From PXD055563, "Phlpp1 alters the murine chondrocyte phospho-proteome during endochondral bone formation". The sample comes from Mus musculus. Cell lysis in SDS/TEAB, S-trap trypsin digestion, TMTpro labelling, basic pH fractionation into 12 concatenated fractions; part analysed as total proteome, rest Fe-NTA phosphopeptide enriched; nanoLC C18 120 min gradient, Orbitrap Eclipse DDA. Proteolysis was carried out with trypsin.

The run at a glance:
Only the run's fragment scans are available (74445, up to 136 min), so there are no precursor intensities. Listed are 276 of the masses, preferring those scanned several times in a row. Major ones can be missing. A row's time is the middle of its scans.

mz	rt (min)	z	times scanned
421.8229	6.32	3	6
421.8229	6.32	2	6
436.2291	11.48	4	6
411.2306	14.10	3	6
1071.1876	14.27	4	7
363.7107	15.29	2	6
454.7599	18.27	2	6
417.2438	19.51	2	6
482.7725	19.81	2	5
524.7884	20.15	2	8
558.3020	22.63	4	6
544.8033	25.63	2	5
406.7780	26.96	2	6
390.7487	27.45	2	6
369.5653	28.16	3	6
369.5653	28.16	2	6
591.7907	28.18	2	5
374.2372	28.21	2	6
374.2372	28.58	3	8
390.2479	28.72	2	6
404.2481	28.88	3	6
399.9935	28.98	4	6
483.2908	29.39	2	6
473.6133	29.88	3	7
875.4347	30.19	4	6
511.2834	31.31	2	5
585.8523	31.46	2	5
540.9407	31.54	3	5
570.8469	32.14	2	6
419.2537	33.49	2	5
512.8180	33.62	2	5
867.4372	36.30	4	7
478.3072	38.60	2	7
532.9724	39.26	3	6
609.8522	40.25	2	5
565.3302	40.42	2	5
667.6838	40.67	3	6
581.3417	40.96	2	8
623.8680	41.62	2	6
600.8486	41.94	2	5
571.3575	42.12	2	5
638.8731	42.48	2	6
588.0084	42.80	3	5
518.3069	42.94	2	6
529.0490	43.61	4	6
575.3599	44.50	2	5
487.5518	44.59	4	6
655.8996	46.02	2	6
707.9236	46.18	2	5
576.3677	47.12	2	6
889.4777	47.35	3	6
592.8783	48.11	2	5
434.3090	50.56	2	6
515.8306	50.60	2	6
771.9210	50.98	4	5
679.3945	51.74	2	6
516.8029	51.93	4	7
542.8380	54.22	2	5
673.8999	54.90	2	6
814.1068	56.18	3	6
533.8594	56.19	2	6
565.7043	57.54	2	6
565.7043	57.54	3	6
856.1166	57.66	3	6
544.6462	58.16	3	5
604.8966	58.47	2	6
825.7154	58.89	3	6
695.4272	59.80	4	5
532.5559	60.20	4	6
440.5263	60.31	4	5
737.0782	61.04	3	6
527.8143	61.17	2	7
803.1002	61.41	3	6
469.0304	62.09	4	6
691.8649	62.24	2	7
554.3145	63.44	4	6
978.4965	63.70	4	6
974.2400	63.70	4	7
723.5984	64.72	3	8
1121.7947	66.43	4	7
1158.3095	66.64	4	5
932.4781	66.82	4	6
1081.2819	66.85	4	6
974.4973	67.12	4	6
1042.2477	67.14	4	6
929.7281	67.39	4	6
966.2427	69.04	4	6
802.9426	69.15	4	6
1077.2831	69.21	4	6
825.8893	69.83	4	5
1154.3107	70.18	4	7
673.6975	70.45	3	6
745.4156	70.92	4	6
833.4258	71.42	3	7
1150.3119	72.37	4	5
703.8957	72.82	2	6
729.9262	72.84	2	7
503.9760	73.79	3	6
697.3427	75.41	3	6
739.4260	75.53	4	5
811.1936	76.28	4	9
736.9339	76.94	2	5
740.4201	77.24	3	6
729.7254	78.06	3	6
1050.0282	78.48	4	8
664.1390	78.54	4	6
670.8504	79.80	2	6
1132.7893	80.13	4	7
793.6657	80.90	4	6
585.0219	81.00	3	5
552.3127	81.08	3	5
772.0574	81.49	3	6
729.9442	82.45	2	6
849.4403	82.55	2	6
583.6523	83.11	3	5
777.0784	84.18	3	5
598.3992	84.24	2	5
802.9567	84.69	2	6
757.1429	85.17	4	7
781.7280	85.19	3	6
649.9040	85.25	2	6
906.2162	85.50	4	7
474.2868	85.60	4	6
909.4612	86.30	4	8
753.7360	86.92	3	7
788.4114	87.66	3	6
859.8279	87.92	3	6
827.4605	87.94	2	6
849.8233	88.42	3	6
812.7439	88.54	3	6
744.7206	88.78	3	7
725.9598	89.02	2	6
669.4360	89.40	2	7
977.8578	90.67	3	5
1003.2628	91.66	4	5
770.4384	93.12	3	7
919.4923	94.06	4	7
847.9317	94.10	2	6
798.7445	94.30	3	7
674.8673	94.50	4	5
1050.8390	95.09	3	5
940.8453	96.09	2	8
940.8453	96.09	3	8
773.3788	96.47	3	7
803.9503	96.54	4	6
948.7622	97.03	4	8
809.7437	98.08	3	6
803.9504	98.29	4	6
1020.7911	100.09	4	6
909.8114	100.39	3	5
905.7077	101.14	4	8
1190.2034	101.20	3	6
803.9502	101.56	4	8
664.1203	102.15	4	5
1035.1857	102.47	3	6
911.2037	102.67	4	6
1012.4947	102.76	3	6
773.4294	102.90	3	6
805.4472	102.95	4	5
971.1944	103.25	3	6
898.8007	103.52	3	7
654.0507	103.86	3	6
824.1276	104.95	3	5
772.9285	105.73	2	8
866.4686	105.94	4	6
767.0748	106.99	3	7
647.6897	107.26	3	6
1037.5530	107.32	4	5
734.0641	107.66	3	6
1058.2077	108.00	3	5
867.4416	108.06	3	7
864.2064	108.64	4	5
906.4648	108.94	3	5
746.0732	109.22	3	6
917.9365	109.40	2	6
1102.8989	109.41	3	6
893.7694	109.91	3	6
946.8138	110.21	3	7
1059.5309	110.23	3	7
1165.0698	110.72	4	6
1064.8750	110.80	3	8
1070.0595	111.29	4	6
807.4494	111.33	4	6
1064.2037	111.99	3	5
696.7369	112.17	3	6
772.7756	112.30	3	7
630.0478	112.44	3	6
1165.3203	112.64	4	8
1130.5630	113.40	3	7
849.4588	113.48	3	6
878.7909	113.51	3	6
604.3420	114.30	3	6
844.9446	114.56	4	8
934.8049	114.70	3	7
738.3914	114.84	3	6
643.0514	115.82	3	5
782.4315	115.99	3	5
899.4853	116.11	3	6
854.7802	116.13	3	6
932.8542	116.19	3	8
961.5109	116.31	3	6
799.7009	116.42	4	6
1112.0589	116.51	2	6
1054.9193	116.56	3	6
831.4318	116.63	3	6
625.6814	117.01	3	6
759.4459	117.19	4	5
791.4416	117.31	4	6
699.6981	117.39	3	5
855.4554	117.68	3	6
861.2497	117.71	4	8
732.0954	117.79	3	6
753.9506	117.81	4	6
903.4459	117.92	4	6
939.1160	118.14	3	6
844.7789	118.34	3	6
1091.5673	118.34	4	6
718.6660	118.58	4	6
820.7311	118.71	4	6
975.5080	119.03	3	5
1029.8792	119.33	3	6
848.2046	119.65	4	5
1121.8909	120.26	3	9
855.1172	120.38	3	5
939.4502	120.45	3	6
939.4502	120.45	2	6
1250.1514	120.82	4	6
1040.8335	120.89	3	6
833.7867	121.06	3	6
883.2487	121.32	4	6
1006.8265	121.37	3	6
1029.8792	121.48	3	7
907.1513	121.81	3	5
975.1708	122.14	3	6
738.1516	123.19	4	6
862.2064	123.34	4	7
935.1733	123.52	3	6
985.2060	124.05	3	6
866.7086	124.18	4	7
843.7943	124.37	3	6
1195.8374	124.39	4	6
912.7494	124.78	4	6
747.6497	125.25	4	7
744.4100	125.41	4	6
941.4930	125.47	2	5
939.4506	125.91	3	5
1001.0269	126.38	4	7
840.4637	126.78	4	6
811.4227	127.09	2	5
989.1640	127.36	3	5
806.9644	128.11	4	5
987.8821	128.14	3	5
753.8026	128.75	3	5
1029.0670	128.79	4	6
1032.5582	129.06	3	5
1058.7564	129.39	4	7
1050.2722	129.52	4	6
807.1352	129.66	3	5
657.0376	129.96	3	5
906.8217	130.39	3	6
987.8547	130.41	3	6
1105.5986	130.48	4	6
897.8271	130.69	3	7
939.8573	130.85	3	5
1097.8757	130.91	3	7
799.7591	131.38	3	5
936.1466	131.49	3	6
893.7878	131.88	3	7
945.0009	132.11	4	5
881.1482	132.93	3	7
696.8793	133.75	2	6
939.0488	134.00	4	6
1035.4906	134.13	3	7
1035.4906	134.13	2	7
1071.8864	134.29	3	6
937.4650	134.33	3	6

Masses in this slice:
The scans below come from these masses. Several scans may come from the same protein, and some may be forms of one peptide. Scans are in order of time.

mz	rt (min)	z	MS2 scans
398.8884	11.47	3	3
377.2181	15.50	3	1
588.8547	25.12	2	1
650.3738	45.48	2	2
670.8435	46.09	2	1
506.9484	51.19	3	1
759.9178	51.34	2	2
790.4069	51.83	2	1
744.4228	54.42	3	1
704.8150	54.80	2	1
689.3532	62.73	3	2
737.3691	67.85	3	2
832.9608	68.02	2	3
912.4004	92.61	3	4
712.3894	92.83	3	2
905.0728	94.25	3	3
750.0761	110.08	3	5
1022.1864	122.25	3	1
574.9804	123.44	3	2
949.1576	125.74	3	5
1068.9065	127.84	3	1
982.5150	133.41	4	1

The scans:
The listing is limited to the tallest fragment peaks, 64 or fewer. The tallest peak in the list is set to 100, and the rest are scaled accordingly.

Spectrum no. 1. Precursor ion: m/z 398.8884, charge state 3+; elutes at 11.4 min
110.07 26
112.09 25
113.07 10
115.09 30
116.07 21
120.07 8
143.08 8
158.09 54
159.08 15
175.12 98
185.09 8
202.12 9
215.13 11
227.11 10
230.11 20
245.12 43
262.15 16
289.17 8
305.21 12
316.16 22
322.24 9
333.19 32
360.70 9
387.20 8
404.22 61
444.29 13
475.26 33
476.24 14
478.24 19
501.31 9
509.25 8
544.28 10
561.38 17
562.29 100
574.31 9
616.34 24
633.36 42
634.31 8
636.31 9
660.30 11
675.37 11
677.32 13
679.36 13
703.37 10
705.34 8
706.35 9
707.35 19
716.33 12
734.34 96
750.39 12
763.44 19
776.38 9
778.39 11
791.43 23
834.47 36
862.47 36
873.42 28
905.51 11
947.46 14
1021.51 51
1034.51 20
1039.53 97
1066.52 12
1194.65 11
Candidate sequences:
1) (tmtpro)-RGDSAAASR	confident, 99%
Interpreted peaks: y6 at 562.29; y1 at 175.12; y8 at 734.34; y4 at 404.22; y1-17 at 158.09; y2-17 at 245.12; b3 at 633.36; b6 at 862.47; a6 at 834.47; y5 at 475.26; y3 at 333.19; internal AA-28 at 115.09; immonium R-17 at 112.09; b3-17 at 616.34; b5 at 791.43; y3-17 at 316.16; internal SAA at 230.11; a5 at 763.44; y2 at 262.15; internal SA at 159.08; y7 at 677.32; y8-18 at 716.33; tag ion at 305.21; y7-17 at 660.30; precursor at 1194.65; y6-18 at 544.28; b4-17 at 703.37; b4^2+ at 360.70; b2-17 at 501.31; internal AA at 143.08; y4-17 at 387.20

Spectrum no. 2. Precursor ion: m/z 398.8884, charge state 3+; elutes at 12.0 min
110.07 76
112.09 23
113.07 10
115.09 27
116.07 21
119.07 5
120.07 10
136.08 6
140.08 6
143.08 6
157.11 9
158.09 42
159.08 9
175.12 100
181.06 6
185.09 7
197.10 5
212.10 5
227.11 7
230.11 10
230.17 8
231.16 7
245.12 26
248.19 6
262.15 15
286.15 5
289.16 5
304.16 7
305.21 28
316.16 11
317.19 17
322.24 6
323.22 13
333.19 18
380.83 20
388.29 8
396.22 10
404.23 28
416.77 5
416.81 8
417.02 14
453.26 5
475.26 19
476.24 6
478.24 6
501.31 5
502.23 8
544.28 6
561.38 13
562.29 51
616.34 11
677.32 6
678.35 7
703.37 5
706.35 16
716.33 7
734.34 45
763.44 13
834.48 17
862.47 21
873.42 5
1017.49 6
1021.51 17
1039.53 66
The same precursor as scan 1. Shared peaks include that scan's y1, y2, y3, y4, y5, y6, y7 and y8.
Candidate sequences:
1) (tmtpro)-RGDSAAASR	confident, 99%
Interpreted peaks: y1 at 175.12; y6 at 562.29; y8 at 734.34; y1-17 at 158.09; y4 at 404.23; tag ion at 305.21; internal AA-28 at 115.09; y2-17 at 245.12; immonium R-17 at 112.09; b6 at 862.47; y5 at 475.26; y3 at 333.19; a6 at 834.48; b3^2+ at 317.19; y2 at 262.15; b3-17 at 616.34; y3-17 at 316.16; b5^2+ at 396.22; internal SAA at 230.11; y1-18 at 157.11; internal SA at 159.08; y8-18 at 716.33; b1^2+ at 231.16; internal AA at 143.08; y6-18 at 544.28; y7 at 677.32; internal SAA-18 at 212.10; b4-17 at 703.37; b2-17 at 501.31

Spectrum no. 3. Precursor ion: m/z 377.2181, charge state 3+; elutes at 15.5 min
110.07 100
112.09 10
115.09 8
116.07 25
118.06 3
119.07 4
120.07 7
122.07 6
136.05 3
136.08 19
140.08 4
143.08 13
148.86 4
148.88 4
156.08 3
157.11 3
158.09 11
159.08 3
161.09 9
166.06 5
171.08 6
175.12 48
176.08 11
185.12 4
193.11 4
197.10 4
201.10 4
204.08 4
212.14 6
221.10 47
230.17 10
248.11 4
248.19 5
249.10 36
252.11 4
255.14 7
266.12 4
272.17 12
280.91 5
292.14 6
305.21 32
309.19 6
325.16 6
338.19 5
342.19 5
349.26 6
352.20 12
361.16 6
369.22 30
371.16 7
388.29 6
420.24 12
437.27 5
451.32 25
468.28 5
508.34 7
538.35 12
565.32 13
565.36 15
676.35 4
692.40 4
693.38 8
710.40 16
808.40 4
Candidate sequences:
1) (tmtpro)-DQGRPPR	probable, 85%
2) other	unlikely, 15%
Interpreted peaks: y1 at 175.12; tag ion at 305.21; y3 at 369.22; y6 at 710.40; y5-17 at 565.32; y2 at 272.17; y3-17 at 352.20; b1 at 420.24; y1-17 at 158.09; immonium R-17 at 112.09; y6-17 at 693.38; y2-17 at 255.14; internal QGR at 342.19; y3^2+ at 185.12; y1-18 at 157.11

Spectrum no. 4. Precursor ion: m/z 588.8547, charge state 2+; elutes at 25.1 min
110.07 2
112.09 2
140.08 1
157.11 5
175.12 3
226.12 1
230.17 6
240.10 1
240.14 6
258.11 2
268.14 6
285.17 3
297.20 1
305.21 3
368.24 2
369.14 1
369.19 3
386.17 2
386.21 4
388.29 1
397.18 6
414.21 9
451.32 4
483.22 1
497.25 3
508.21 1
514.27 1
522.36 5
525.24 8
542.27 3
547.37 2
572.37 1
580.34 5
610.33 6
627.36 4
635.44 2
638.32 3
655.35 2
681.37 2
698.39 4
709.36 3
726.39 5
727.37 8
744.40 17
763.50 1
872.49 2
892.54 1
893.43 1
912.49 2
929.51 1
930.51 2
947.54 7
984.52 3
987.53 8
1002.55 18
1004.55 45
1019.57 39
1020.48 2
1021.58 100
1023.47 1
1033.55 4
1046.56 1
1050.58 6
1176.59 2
Candidate sequences:
1) RQEQIAK(tmtpro)	confident, 99%
Interpreted peaks: b3 at 414.21; b4-17 at 525.24; b3-17 at 397.18; b2-17 at 268.14; precursor-17^2+ at 580.34; b6 at 726.39; y2 at 522.36; a5 at 627.36; a3 at 386.21; y1 at 451.32; a6 at 698.39; tag ion at 305.21; b5-17 at 638.32; b6-17 at 709.36; b4 at 542.27; b2 at 285.17; b5 at 655.35; immonium R-17 at 112.09; y3 at 635.44; a4 at 514.27; y4 at 763.50; y5 at 892.54

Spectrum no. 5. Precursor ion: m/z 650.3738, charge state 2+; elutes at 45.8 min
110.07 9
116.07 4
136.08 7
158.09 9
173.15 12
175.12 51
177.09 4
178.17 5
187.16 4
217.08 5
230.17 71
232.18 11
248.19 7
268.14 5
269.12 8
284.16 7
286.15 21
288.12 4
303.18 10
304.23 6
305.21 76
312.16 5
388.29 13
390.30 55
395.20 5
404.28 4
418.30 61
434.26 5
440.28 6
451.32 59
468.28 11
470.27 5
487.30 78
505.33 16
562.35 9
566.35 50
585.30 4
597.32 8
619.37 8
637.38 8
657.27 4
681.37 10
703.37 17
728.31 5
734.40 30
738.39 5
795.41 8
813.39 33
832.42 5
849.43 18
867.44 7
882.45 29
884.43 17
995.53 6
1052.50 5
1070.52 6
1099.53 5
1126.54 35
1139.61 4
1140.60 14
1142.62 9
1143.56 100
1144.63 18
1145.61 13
Candidate sequences:
1) (tmtpro)-ISGGN(deam)DK(tmtpro)	confident, 99%
Interpreted peaks: tag ion at 305.21; b1 at 418.30; y1 at 451.32; a1 at 390.30; y2 at 566.35; b5 at 734.40; y6 at 882.45; b6 at 849.43; b2 at 505.33; y3 at 681.37; b3 at 562.35; b4 at 619.37; y5 at 795.41; y4 at 738.39

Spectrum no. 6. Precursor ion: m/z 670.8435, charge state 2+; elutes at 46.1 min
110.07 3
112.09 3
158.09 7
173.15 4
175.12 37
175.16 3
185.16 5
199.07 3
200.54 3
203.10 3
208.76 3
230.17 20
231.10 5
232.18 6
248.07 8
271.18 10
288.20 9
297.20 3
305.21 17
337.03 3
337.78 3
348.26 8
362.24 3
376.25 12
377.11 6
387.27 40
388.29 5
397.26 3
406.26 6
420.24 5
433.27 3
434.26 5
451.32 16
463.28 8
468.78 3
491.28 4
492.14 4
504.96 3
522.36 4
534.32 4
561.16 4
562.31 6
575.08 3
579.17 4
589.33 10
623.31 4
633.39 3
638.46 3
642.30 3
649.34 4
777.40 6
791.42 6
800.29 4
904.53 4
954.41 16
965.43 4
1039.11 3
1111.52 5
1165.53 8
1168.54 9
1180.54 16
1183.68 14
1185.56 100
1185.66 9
Candidate sequences:
1) (tmtpro)-ASC(cam)ESDVLR	confident, 99%
Interpreted peaks: y3 at 387.27; y1 at 175.12; tag ion at 305.21; b6 at 954.41; b1 at 376.25; y5 at 589.33; y2-17 at 271.18; y2 at 288.20; a1 at 348.26; b2 at 463.28; y1-17 at 158.09; internal SC(cam)E at 377.11; b3 at 623.31; internal C(cam)ESD at 492.14; y8 at 965.43; immonium R-17 at 112.09

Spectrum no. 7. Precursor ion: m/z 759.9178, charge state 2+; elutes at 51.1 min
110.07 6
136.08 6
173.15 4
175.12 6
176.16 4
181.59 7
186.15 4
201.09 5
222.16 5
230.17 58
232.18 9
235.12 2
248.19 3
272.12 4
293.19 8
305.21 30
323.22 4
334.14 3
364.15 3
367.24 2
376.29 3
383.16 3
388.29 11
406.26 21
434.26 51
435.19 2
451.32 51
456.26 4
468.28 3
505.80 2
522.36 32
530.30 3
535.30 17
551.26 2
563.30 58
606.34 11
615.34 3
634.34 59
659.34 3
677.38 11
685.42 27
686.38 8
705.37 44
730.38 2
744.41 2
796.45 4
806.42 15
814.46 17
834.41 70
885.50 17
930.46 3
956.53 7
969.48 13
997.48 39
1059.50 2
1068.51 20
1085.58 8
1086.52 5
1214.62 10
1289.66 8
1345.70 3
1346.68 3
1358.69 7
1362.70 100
Candidate sequences:
1) (tmtpro)-EEAAEYAK(tmtpro)	confident, 99%
Interpreted peaks: b5 at 834.41; b3 at 634.34; b2 at 563.30; b1 at 434.26; y1 at 451.32; b4 at 705.37; b6 at 997.48; y2 at 522.36; tag ion at 305.21; y3 at 685.42; a1 at 406.26; b7 at 1068.51; y5 at 885.50; y4 at 814.46; a2 at 535.30; a5 at 806.42; a6 at 969.48; a4 at 677.38; a3 at 606.34; y7 at 1085.58; y6 at 956.53; immonium Y at 136.08; internal EA at 201.09; internal EAA at 272.12; y4-18 at 796.45; internal AEY at 364.15; internal AAEY at 435.19

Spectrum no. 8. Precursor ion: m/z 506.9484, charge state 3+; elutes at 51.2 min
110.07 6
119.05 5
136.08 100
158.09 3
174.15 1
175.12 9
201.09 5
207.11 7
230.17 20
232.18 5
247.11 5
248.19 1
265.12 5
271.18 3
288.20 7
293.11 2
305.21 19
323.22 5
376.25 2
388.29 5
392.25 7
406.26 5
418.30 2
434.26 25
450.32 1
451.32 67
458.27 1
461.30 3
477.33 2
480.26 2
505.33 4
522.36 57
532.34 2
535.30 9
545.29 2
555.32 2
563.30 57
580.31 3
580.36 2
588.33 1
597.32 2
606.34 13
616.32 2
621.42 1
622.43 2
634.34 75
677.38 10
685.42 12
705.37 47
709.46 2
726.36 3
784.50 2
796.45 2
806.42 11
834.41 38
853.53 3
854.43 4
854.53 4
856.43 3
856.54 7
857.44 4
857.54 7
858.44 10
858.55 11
The same neutral mass as scan 7, at another charge and at about the same time. The peaks in common include scan 7's b1, b2, b3, b4, b5, y1, y2 and y3.
Candidate sequences:
1) (tmtpro)-EEAAEYAK(tmtpro)	confident, 99%
Interpreted peaks: immonium Y at 136.08; b3 at 634.34; y1 at 451.32; y2 at 522.36; b2 at 563.30; b4 at 705.37; b5 at 834.41; b1 at 434.26; tag ion at 305.21; a3 at 606.34; y3 at 685.42; a5 at 806.42; a4 at 677.38; a2 at 535.30; internal EY-28 at 265.12; internal EA at 201.09; a1 at 406.26; y2-17 at 505.33; internal EY at 293.11; b3-18 at 616.32; b2-18 at 545.29; y4-18 at 796.45

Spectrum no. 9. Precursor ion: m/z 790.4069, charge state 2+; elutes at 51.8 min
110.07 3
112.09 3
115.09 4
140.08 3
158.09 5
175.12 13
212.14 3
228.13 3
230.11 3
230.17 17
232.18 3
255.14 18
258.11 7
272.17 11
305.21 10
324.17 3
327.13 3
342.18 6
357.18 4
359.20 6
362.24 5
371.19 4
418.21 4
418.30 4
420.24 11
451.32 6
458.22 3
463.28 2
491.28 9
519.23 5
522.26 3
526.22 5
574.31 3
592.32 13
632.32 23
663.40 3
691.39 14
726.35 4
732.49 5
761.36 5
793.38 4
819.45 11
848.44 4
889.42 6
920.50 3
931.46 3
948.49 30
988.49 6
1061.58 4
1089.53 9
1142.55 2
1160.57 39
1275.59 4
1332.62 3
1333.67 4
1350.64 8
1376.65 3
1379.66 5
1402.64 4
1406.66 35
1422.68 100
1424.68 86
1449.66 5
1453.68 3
Candidate sequences:
1) (tmtpro)-GETVQEIC(cam)SPR	confident, 99%
Interpreted peaks: b6 at 948.49; y5 at 632.32; y2-17 at 255.14; b4 at 691.39; y1 at 175.12; b3 at 592.32; b5 at 819.45; y2 at 272.17; tag ion at 305.21; y9 at 1089.53; b2 at 491.28; y8 at 988.49; y3 at 359.20; y7 at 889.42; y3-17 at 342.18; y6 at 761.36; b1 at 362.24; y1-17 at 158.09; y4 at 519.23; internal QEI at 371.19; b7 at 1061.58; internal VQE at 357.18; a4 at 663.40; internal ETVQ at 458.22; b3-18 at 574.31; b6-17 at 931.46; immonium R-17 at 112.09; a6 at 920.50; a2 at 463.28

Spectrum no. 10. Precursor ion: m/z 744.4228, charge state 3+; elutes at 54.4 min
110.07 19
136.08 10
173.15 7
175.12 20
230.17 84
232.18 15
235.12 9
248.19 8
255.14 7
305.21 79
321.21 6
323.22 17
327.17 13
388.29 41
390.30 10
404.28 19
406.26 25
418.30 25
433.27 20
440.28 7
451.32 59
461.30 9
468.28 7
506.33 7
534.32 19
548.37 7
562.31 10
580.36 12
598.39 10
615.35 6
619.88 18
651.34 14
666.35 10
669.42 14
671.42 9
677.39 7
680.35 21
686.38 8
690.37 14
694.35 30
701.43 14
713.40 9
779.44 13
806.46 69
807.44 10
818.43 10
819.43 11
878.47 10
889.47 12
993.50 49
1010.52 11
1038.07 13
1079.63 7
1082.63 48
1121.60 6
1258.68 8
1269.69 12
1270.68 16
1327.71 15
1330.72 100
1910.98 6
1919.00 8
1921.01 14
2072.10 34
Candidate sequences:
1) (tmtpro)-TQC(cam)IADK(tmtpro)PEEK(tmtpro)	confident, 99%
Interpreted peaks: tag ion at 305.21; y4 at 806.46; y1 at 451.32; b6 at 993.50; b3 at 694.35; b1 at 406.26; b2 at 534.32; y5^2+ at 619.88; a4 at 779.44; y2 at 580.36; b4 at 807.44; b5 at 878.47; a3 at 666.35; b7^2+ at 713.40; a2 at 506.33; y6^2+ at 677.39

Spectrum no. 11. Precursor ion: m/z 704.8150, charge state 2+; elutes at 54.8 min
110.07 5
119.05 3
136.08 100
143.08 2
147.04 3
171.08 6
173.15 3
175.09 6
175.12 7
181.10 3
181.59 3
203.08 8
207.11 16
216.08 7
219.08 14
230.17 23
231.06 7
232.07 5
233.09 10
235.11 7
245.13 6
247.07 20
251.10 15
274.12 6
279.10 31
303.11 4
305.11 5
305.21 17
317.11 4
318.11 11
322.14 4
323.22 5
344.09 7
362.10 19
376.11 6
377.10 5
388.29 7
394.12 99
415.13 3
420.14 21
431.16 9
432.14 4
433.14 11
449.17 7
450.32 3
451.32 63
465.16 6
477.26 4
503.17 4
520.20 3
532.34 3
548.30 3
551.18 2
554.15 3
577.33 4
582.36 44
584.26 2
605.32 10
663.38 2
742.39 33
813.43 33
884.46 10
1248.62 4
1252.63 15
Candidate sequences:
1) YDDMAAC(cam)MK(tmtpro)	confident, 99%
Interpreted peaks: immonium Y at 136.08; b3 at 394.12; y1 at 451.32; y2 at 582.36; y3 at 742.39; y4 at 813.43; b2 at 279.10; internal DM at 247.07; internal DDM at 362.10; tag ion at 305.21; a2 at 251.10; internal DM-28 at 219.08; internal DMA at 318.11; internal DDMA at 433.14; y5 at 884.46; internal MA at 203.08; internal DD at 231.06; b3-18 at 376.11; internal MA-28 at 175.09; internal MAA at 274.12; internal AC(cam) at 232.07; internal AAC(cam) at 303.11; internal AA at 143.08

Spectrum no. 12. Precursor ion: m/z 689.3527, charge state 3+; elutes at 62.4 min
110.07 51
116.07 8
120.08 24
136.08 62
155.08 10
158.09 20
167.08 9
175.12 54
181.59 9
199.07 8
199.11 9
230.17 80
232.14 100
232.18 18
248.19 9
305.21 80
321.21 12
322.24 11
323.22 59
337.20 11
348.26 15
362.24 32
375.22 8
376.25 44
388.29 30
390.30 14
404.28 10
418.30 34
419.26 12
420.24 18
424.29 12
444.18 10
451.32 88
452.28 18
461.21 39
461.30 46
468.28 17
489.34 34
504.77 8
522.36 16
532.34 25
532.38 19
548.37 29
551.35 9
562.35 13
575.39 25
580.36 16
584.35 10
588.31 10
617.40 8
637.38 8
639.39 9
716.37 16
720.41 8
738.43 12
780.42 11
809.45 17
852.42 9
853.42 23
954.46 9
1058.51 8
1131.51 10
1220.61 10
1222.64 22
Candidate sequences:
1) (tmtpro)-FVNDYDK(tmtpro)DNDGR	confident, 99%
Interpreted peaks: y2 at 232.14; tag ion at 305.21; immonium Y at 136.08; y1 at 175.12; y4 at 461.21; immonium F at 120.08; y1-17 at 158.09; b1 at 452.28; a1 at 424.29; b4 at 780.42; y4-17 at 444.18; b2 at 551.35; b6 at 1058.51; y6^2+ at 504.77

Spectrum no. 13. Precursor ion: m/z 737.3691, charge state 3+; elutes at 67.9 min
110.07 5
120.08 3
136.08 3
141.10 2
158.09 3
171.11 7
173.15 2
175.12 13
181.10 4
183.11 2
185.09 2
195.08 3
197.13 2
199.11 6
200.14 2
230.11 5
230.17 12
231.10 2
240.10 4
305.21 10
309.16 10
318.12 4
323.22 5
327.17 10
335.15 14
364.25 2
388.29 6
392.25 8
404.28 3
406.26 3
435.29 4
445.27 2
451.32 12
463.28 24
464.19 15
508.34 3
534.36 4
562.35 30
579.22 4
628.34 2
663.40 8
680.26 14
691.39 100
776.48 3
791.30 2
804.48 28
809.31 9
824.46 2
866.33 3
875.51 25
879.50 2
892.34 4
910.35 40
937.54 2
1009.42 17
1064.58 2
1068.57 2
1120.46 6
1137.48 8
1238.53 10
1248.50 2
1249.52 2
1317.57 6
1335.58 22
Candidate sequences:
1) (tmtpro)-SAVEIAPTQVTETDEC(cam)R	confident, 99%
Interpreted peaks: b4 at 691.39; y7 at 910.35; b3 at 562.35; b5 at 804.48; b6 at 875.51; b2 at 463.28; y11 at 1335.58; y8 at 1009.42; y3 at 464.19; y5 at 680.26; y2 at 335.15; y1 at 175.12; internal PTQ-18 at 309.16; y10 at 1238.53; internal PTQ at 327.17; tag ion at 305.21; y6 at 809.31; b1 at 392.25; a4 at 663.40; y9 at 1137.48; internal AV at 171.11; y11-18 at 1317.57; internal PT at 199.11; y9-17 at 1120.46; internal TQ at 230.11; internal PT-18 at 181.10; a3 at 534.36; y7-18 at 892.34; y2-17 at 318.12; y4 at 579.22; a2 at 435.29; a5 at 776.48; y1-17 at 158.09; a1 at 364.25; b2-18 at 445.27; internal TE at 231.10; y6-18 at 791.30

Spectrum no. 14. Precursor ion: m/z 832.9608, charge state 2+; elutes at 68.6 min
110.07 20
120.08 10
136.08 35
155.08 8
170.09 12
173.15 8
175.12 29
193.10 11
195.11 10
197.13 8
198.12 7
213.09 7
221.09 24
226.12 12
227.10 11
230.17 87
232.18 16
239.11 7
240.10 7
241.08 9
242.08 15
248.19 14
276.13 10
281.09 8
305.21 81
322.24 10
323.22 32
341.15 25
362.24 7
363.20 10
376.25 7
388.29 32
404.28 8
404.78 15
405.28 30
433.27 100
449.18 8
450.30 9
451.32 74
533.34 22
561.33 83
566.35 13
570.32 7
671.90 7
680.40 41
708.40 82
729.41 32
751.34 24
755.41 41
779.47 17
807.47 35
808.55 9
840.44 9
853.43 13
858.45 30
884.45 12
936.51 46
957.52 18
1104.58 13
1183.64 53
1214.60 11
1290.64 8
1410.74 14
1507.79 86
Candidate sequences:
1) (tmtpro)-QQFVEYDK(tmtpro)	confident, 99%
Interpreted peaks: b1 at 433.27; b2 at 561.33; b3 at 708.40; tag ion at 305.21; y1 at 451.32; b5 at 936.51; a3 at 680.40; b4 at 807.47; immonium Y at 136.08; y3 at 729.41; y4 at 858.45; a1 at 405.28; a2 at 533.34; y5 at 957.52; a4 at 779.47; y6 at 1104.58; y2 at 566.35; b7 at 1214.60; immonium F at 120.08; internal QF at 276.13; y4-18 at 840.44

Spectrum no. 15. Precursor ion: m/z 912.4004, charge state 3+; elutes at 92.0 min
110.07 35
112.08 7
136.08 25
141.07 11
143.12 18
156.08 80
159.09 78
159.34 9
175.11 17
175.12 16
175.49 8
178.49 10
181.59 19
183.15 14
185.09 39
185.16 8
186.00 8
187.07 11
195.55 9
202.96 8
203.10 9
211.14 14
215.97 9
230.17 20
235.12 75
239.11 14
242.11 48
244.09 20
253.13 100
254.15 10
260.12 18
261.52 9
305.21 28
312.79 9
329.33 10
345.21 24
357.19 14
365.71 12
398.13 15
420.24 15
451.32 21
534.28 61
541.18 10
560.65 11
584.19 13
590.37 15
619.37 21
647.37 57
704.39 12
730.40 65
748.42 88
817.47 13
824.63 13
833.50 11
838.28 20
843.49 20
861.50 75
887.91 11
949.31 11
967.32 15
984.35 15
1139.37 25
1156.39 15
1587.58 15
Candidate sequences:
1) (tmtpro)-DNLTLWTSDTQGDEAEAGEGGEN and a sodium ion in place of a proton (+21.982 Da), position not fixed by the fragments	possible, 40%
2) other	possible, 60%
Interpreted peaks: b4 at 748.42; immonium W at 159.09; b5 at 861.50; b4-18 at 730.40; b2 at 534.28; b3 at 647.37; tag ion at 305.21; y12-17 at 1139.37; a3 at 619.37; internal GEG at 244.09; b5-18 at 843.49; y9-17 at 838.28; y10-17 at 967.32; b1 at 420.24; y4 at 398.13; y12 at 1156.39; y10 at 984.35; y6 at 584.19; a5 at 833.50

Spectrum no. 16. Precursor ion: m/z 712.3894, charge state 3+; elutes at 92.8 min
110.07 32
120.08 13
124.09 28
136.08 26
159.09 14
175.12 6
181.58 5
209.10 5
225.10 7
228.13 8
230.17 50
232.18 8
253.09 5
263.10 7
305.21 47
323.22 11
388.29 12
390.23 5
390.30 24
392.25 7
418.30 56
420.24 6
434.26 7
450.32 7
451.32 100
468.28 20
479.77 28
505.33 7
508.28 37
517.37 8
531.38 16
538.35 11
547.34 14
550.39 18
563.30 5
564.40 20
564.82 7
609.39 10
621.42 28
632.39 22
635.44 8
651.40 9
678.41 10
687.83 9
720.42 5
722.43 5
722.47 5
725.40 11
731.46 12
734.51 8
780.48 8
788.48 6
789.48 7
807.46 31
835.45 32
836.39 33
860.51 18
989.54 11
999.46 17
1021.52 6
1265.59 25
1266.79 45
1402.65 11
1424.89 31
Candidate sequences:
1) (tmtpro)-LVDVEEM(ox)NYLASK(tmtpro)	confident, 99%
Interpreted peaks: y1 at 451.32; b1 at 418.30; tag ion at 305.21; immonium Y at 136.08; a1 at 390.30; b3 at 632.39; b5 at 860.51; b4 at 731.46; y2 at 538.35; b6 at 989.54; y3 at 609.39; b2 at 517.37; y4 at 722.47

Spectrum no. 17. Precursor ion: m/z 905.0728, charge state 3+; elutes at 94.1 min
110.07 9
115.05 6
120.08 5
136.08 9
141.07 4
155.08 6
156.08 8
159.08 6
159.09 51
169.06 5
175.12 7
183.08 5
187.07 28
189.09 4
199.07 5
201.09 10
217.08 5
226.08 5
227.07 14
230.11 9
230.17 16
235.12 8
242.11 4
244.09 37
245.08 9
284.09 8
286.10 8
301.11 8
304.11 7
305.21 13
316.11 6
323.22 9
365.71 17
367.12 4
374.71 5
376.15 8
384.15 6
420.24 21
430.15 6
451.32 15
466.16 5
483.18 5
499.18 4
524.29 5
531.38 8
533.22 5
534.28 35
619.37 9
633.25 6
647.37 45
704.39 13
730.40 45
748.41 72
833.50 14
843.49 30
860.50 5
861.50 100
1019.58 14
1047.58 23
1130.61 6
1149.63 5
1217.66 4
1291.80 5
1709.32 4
Candidate sequences:
1) (tmtpro)-DNLTLWTSDTQGDEAEAGEGGEN	probable, 90%
Interpreted peaks: b5 at 861.50; b4 at 748.41; immonium W at 159.09; b3 at 647.37; b4-18 at 730.40; y2-18 at 244.09; b2 at 534.28; b5-18 at 843.49; internal GE at 187.07; b6 at 1047.58; b1 at 420.24; a5 at 833.50; a6 at 1019.58; tag ion at 305.21; internal EA at 201.09; y2-17 at 245.08; internal TQ at 230.11; a3 at 619.37; internal TSD-18 at 286.10; y3-18 at 301.11; y4 at 376.15; internal TSD at 304.11; y7 at 633.25; internal QGDE at 430.15; internal DEA at 316.11; internal GE-28 at 159.08; b7-18 at 1130.61; y1-18 at 115.05; internal DT-18 at 199.07; internal GE-18 at 169.06; internal EA-18 at 183.08; internal DT at 217.08; internal TS at 189.09; b8-18 at 1217.66

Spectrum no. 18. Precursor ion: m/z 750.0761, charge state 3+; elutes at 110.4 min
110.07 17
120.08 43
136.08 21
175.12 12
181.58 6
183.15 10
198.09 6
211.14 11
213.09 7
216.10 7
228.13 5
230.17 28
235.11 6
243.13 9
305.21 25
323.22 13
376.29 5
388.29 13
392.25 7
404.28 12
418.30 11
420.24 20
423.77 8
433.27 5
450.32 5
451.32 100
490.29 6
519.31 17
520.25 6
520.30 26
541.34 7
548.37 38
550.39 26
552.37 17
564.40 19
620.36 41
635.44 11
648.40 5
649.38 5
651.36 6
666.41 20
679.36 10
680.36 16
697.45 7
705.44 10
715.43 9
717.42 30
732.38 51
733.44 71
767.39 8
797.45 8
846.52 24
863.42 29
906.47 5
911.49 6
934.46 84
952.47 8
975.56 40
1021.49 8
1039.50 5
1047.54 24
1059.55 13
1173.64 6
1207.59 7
Candidate sequences:
1) (tmtpro)-VDTILEFSQNMNTK(tmtpro)	confident, 99%
Interpreted peaks: y1 at 451.32; b4 at 733.44; immonium F at 120.08; b3 at 620.36; b6 at 975.56; tag ion at 305.21; b5 at 846.52; y3 at 666.41; b2 at 519.31; y2 at 552.37; b1 at 404.28; a4 at 705.44; b4-18 at 715.43; y4 at 797.45; y5 at 911.49; a1 at 376.29; y3-17 at 649.38; y3-18 at 648.40

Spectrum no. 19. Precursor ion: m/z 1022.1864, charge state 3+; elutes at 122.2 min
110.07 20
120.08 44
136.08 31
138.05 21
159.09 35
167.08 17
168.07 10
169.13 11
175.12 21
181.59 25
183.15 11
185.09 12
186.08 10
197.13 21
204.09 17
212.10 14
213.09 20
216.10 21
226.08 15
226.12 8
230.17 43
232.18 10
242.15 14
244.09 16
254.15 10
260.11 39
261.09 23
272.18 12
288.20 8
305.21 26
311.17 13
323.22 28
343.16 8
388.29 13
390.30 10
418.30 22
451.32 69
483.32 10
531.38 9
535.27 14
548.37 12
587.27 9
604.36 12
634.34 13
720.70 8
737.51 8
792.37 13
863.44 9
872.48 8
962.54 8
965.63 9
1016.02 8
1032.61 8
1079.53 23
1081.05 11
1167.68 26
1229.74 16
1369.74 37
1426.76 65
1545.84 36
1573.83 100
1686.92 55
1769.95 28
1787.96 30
Candidate sequences:
1) (tmtpro)-K(tmtpro)IDSDSDGFLTENELSQWIQM	confident, 99%
Interpreted peaks: b9 at 1573.83; b8 at 1426.76; b10 at 1686.92; immonium F at 120.08; y2-18 at 260.11; b7 at 1369.74; a9 at 1545.84; immonium W at 159.09; b11 at 1787.96; b11-18 at 1769.95; b5 at 1167.68; tag ion at 305.21; y2-17 at 261.09; y6 at 792.37; b3^2+ at 483.32; b3 at 965.63; b1 at 737.51; b13^2+ at 1016.02

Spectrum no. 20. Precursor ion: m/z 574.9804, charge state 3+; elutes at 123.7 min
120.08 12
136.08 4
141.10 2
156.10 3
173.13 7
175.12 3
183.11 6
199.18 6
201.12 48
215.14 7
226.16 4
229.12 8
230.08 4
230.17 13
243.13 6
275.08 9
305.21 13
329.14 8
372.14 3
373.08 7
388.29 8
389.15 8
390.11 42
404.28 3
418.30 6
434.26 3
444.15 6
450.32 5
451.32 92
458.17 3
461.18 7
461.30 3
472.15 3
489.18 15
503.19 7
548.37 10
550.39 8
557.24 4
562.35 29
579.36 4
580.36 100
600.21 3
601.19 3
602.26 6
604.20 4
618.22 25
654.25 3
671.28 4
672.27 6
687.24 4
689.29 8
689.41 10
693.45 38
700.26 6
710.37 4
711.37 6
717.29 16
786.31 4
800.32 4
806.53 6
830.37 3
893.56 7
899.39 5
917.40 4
Candidate sequences:
1) DIC(cam)NDVLSLLEK(tmtpro)	confident, 99%
Interpreted peaks: y2 at 580.36; y1 at 451.32; a2 at 201.12; internal C(cam)ND at 390.11; y3 at 693.45; y2-18 at 562.35; b5 at 618.22; b6 at 717.29; internal C(cam)NDV at 489.18; tag ion at 305.21; internal C(cam)N at 275.08; b2 at 229.12; b3 at 389.15; internal NDV at 329.14; a6 at 689.29; y5 at 893.56; internal LE-28 at 215.14; b4 at 503.19; internal LE at 243.13; b6-17 at 700.26; y4 at 806.53; b8-18 at 899.39; internal ND at 230.08; y1^2+ at 226.16; b8 at 917.40; b5-18 at 600.21; b5-17 at 601.19; b7 at 830.37

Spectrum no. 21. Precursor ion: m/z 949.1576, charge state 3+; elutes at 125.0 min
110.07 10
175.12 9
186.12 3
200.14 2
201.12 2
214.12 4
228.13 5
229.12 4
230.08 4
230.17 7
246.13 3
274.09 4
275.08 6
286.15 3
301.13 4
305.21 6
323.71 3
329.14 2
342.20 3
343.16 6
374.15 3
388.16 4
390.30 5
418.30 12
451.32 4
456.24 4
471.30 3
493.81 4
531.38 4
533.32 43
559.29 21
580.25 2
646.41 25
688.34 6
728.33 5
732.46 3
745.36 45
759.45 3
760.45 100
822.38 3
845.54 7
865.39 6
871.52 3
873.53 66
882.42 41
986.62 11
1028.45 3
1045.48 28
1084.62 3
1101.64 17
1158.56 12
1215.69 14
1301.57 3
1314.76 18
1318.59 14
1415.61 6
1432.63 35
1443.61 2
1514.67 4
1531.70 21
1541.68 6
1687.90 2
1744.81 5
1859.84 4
Candidate sequences:
1) (tmtpro)-LDINLLDNVVNC(cam)LYHGEGAQQR	confident, 99%
Interpreted peaks: b4 at 760.45; b5 at 873.53; y7 at 745.36; b2 at 533.32; y8 at 882.42; y12 at 1432.63; y9 at 1045.48; b3 at 646.41; y5 at 559.29; y13 at 1531.70; b9 at 1314.76; b7 at 1101.64; y11 at 1318.59; b8 at 1215.69; y10 at 1158.56; b1 at 418.30; b6 at 986.62; immonium H at 110.07; y1 at 175.12; a5 at 845.54; y8-17 at 865.39; internal NC(cam) at 275.08; internal DIN at 343.16; y12-17 at 1415.61; y6 at 688.34; tag ion at 305.21; y7-17 at 728.33; internal IN at 228.13; a1 at 390.30; y15 at 1744.81; internal NV at 214.12; internal NC(cam)L at 388.16; y16 at 1859.84; internal DN at 230.08; internal YH at 301.13; internal DI at 229.12; y13-17 at 1514.67; internal DINL at 456.24; internal LLD at 342.20; y9-17 at 1028.45; b7-17 at 1084.62; y11-17 at 1301.57; a4 at 732.46; internal NV-28 at 186.12; y2-17 at 286.15; internal VNC(cam) at 374.15; internal DNV at 329.14; internal IN-28 at 200.14; internal DI-28 at 201.12; b12 at 1687.90

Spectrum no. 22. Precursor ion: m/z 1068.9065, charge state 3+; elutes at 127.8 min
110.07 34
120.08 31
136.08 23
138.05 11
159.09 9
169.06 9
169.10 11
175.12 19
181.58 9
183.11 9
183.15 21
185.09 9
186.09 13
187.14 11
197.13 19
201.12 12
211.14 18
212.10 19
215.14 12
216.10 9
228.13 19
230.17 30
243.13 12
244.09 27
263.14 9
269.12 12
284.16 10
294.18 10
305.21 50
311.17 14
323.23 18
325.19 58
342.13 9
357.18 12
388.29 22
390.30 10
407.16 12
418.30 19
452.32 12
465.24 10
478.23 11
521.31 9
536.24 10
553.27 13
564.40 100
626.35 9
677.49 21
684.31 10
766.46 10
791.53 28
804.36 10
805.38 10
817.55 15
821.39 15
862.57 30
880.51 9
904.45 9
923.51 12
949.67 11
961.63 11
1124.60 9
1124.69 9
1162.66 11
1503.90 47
Candidate sequences:
1) ISTPLNPGNPVNNQMFIQDYVANLLK(tmtpro)	probable, 90%
Interpreted peaks: y2 at 564.40; internal PLN at 325.19; tag ion at 305.21; immonium F at 120.08; y5 at 862.57; y4 at 791.53; immonium Y at 136.08; y3 at 677.49; internal NPV at 311.17; internal PVNNQ at 553.27; internal NPG at 269.12; internal QDY at 407.16; b2 at 201.12; internal IQD at 357.18; y6 at 961.63; b3-18 at 284.16; internal PGNPV at 465.24; internal PVNNQM at 684.31; b6 at 626.35; y7 at 1124.69; b2-18 at 183.11

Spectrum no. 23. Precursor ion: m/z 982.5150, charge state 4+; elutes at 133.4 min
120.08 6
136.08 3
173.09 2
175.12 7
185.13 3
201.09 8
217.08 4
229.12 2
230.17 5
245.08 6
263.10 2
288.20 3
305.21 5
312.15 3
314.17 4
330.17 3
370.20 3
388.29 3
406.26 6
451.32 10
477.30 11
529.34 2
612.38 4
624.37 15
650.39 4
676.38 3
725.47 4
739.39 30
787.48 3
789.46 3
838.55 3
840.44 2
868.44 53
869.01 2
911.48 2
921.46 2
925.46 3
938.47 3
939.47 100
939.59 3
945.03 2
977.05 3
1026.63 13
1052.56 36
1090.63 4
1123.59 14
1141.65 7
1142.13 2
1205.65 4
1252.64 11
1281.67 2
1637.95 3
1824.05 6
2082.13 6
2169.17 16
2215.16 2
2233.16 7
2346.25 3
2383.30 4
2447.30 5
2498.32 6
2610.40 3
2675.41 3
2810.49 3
Candidate sequences:
1) (tmtpro)-TAFDEAIAELDTLSEESYK(tmtpro)DSTLIM(ox)QLLR	confident, 99%
Interpreted peaks: b6 at 939.47; b5 at 868.44; b7 at 1052.56; b4 at 739.39; y16-64 at 2169.17; b3 at 624.37; b8 at 1123.59; y9-64 at 1026.63; b2 at 477.30; b9 at 1252.64; internal EA at 201.09; y16 at 2233.16; y1 at 175.12; y13-64 at 1824.05; y15-64 at 2082.13; b1 at 406.26; internal DE at 245.08; immonium F at 120.08; y19-64 at 2498.32; tag ion at 305.21; y18 at 2447.30; y6-64 at 725.47; y18-64 at 2383.30; y9 at 1090.63; internal EAI at 314.17; y10 at 1205.65; internal DT at 217.08; y5-64 at 612.38; y8-64 at 939.59; internal AI at 185.13; y2 at 288.20; internal LDT-18 at 312.15; internal LDT at 330.17; immonium Y at 136.08; y20 at 2675.41; y17 at 2346.25; y5 at 676.38; y7-64 at 838.55; y11 at 1637.95; y6 at 789.46; a6 at 911.48; y4 at 529.34; internal EA-28 at 173.09; a5 at 840.44; y19^2+ at 1281.67; internal FD at 263.10; b6-18 at 921.46; internal LD at 229.12; y16-18 at 2215.16

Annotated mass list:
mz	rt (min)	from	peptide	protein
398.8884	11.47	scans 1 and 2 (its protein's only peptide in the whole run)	(tmtpro)-RGDSAAASR	Egln1 (rests on one peptide)
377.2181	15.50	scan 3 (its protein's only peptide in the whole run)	(tmtpro)-DQGRPPR	Fat4 (rests on one peptide)
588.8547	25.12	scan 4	RQEQIAK(tmtpro)	Rps6
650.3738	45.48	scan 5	(tmtpro)-ISGGN(deam)DK(tmtpro)	Rps6
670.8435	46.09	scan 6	(tmtpro)-ASC(cam)ESDVLR	Igf1r
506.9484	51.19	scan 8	(tmtpro)-EEAAEYAK(tmtpro)	Rps6
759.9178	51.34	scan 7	(tmtpro)-EEAAEYAK(tmtpro)	Rps6
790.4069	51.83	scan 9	(tmtpro)-GETVQEIC(cam)SPR	Nup98
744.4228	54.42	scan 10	(tmtpro)-TQC(cam)IADK(tmtpro)PEEK(tmtpro)	Ltbp3
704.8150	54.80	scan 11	YDDMAAC(cam)MK(tmtpro)	Ywhaz
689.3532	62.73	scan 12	(tmtpro)-FVNDYDK(tmtpro)DNDGR	Rcn2
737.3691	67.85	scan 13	(tmtpro)-SAVEIAPTQVTETDEC(cam)R	Ltbp3
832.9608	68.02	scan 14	(tmtpro)-QQFVEYDK(tmtpro)	Rcn2
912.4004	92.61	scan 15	(tmtpro)-DNLTLWTSDTQGDEAEAGEGGEN with a sodium ion in place of a proton (+21.982 Da) (unlocalised) (only a guess)	Ywhaz, if the peptide is right
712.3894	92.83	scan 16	(tmtpro)-LVDVEEM(ox)NYLASK(tmtpro)	Acsl1
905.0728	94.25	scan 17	(tmtpro)-DNLTLWTSDTQGDEAEAGEGGEN	Ywhaz
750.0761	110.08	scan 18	(tmtpro)-VDTILEFSQNMNTK(tmtpro)	Xpo1
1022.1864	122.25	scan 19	(tmtpro)-K(tmtpro)IDSDSDGFLTENELSQWIQM	Rcn2
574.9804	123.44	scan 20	DIC(cam)NDVLSLLEK(tmtpro)	Ywhaz
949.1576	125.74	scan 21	(tmtpro)-LDINLLDNVVNC(cam)LYHGEGAQQR	Xpo1
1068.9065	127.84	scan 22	ISTPLNPGNPVNNQMFIQDYVANLLK(tmtpro)	Xpo1
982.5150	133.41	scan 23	(tmtpro)-TAFDEAIAELDTLSEESYK(tmtpro)DSTLIM(ox)QLLR	Ywhaz

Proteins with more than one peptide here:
- Scans 4, 5, 7 and 8: 3 peptides of Small ribosomal subunit protein eS6 (Rps6, P62754). These scans cover residues 52-58, 204-211 and 224-230 of its 249 residues.
- Scans 10 and 13: 2 peptides of Latent-transforming growth factor beta-binding protein 3 (Ltbp3, Q61810). These scans cover residues 389-399 and 560-576 of its 1253 residues.
- Scans 11, 17, 20 and 23: 4 peptides of 14-3-3 protein zeta/delta (Ywhaz, P63101). These scans cover residues 19-27, 92-103 and 194-245 of its 245 residues. Scan 15 may belong here too.
- Scans 12, 14 and 19: 3 peptides of Reticulocalbin-2 (Rcn2, Q8BP92). These scans cover residues 75-95, 107-114 and 238-249 of its 320 residues.
- Scans 18, 21 and 22: 3 peptides of Exportin-1 (Xpo1, Q6P5F9). These scans cover residues 23-44, 63-76 and 958-983 of its 1071 residues.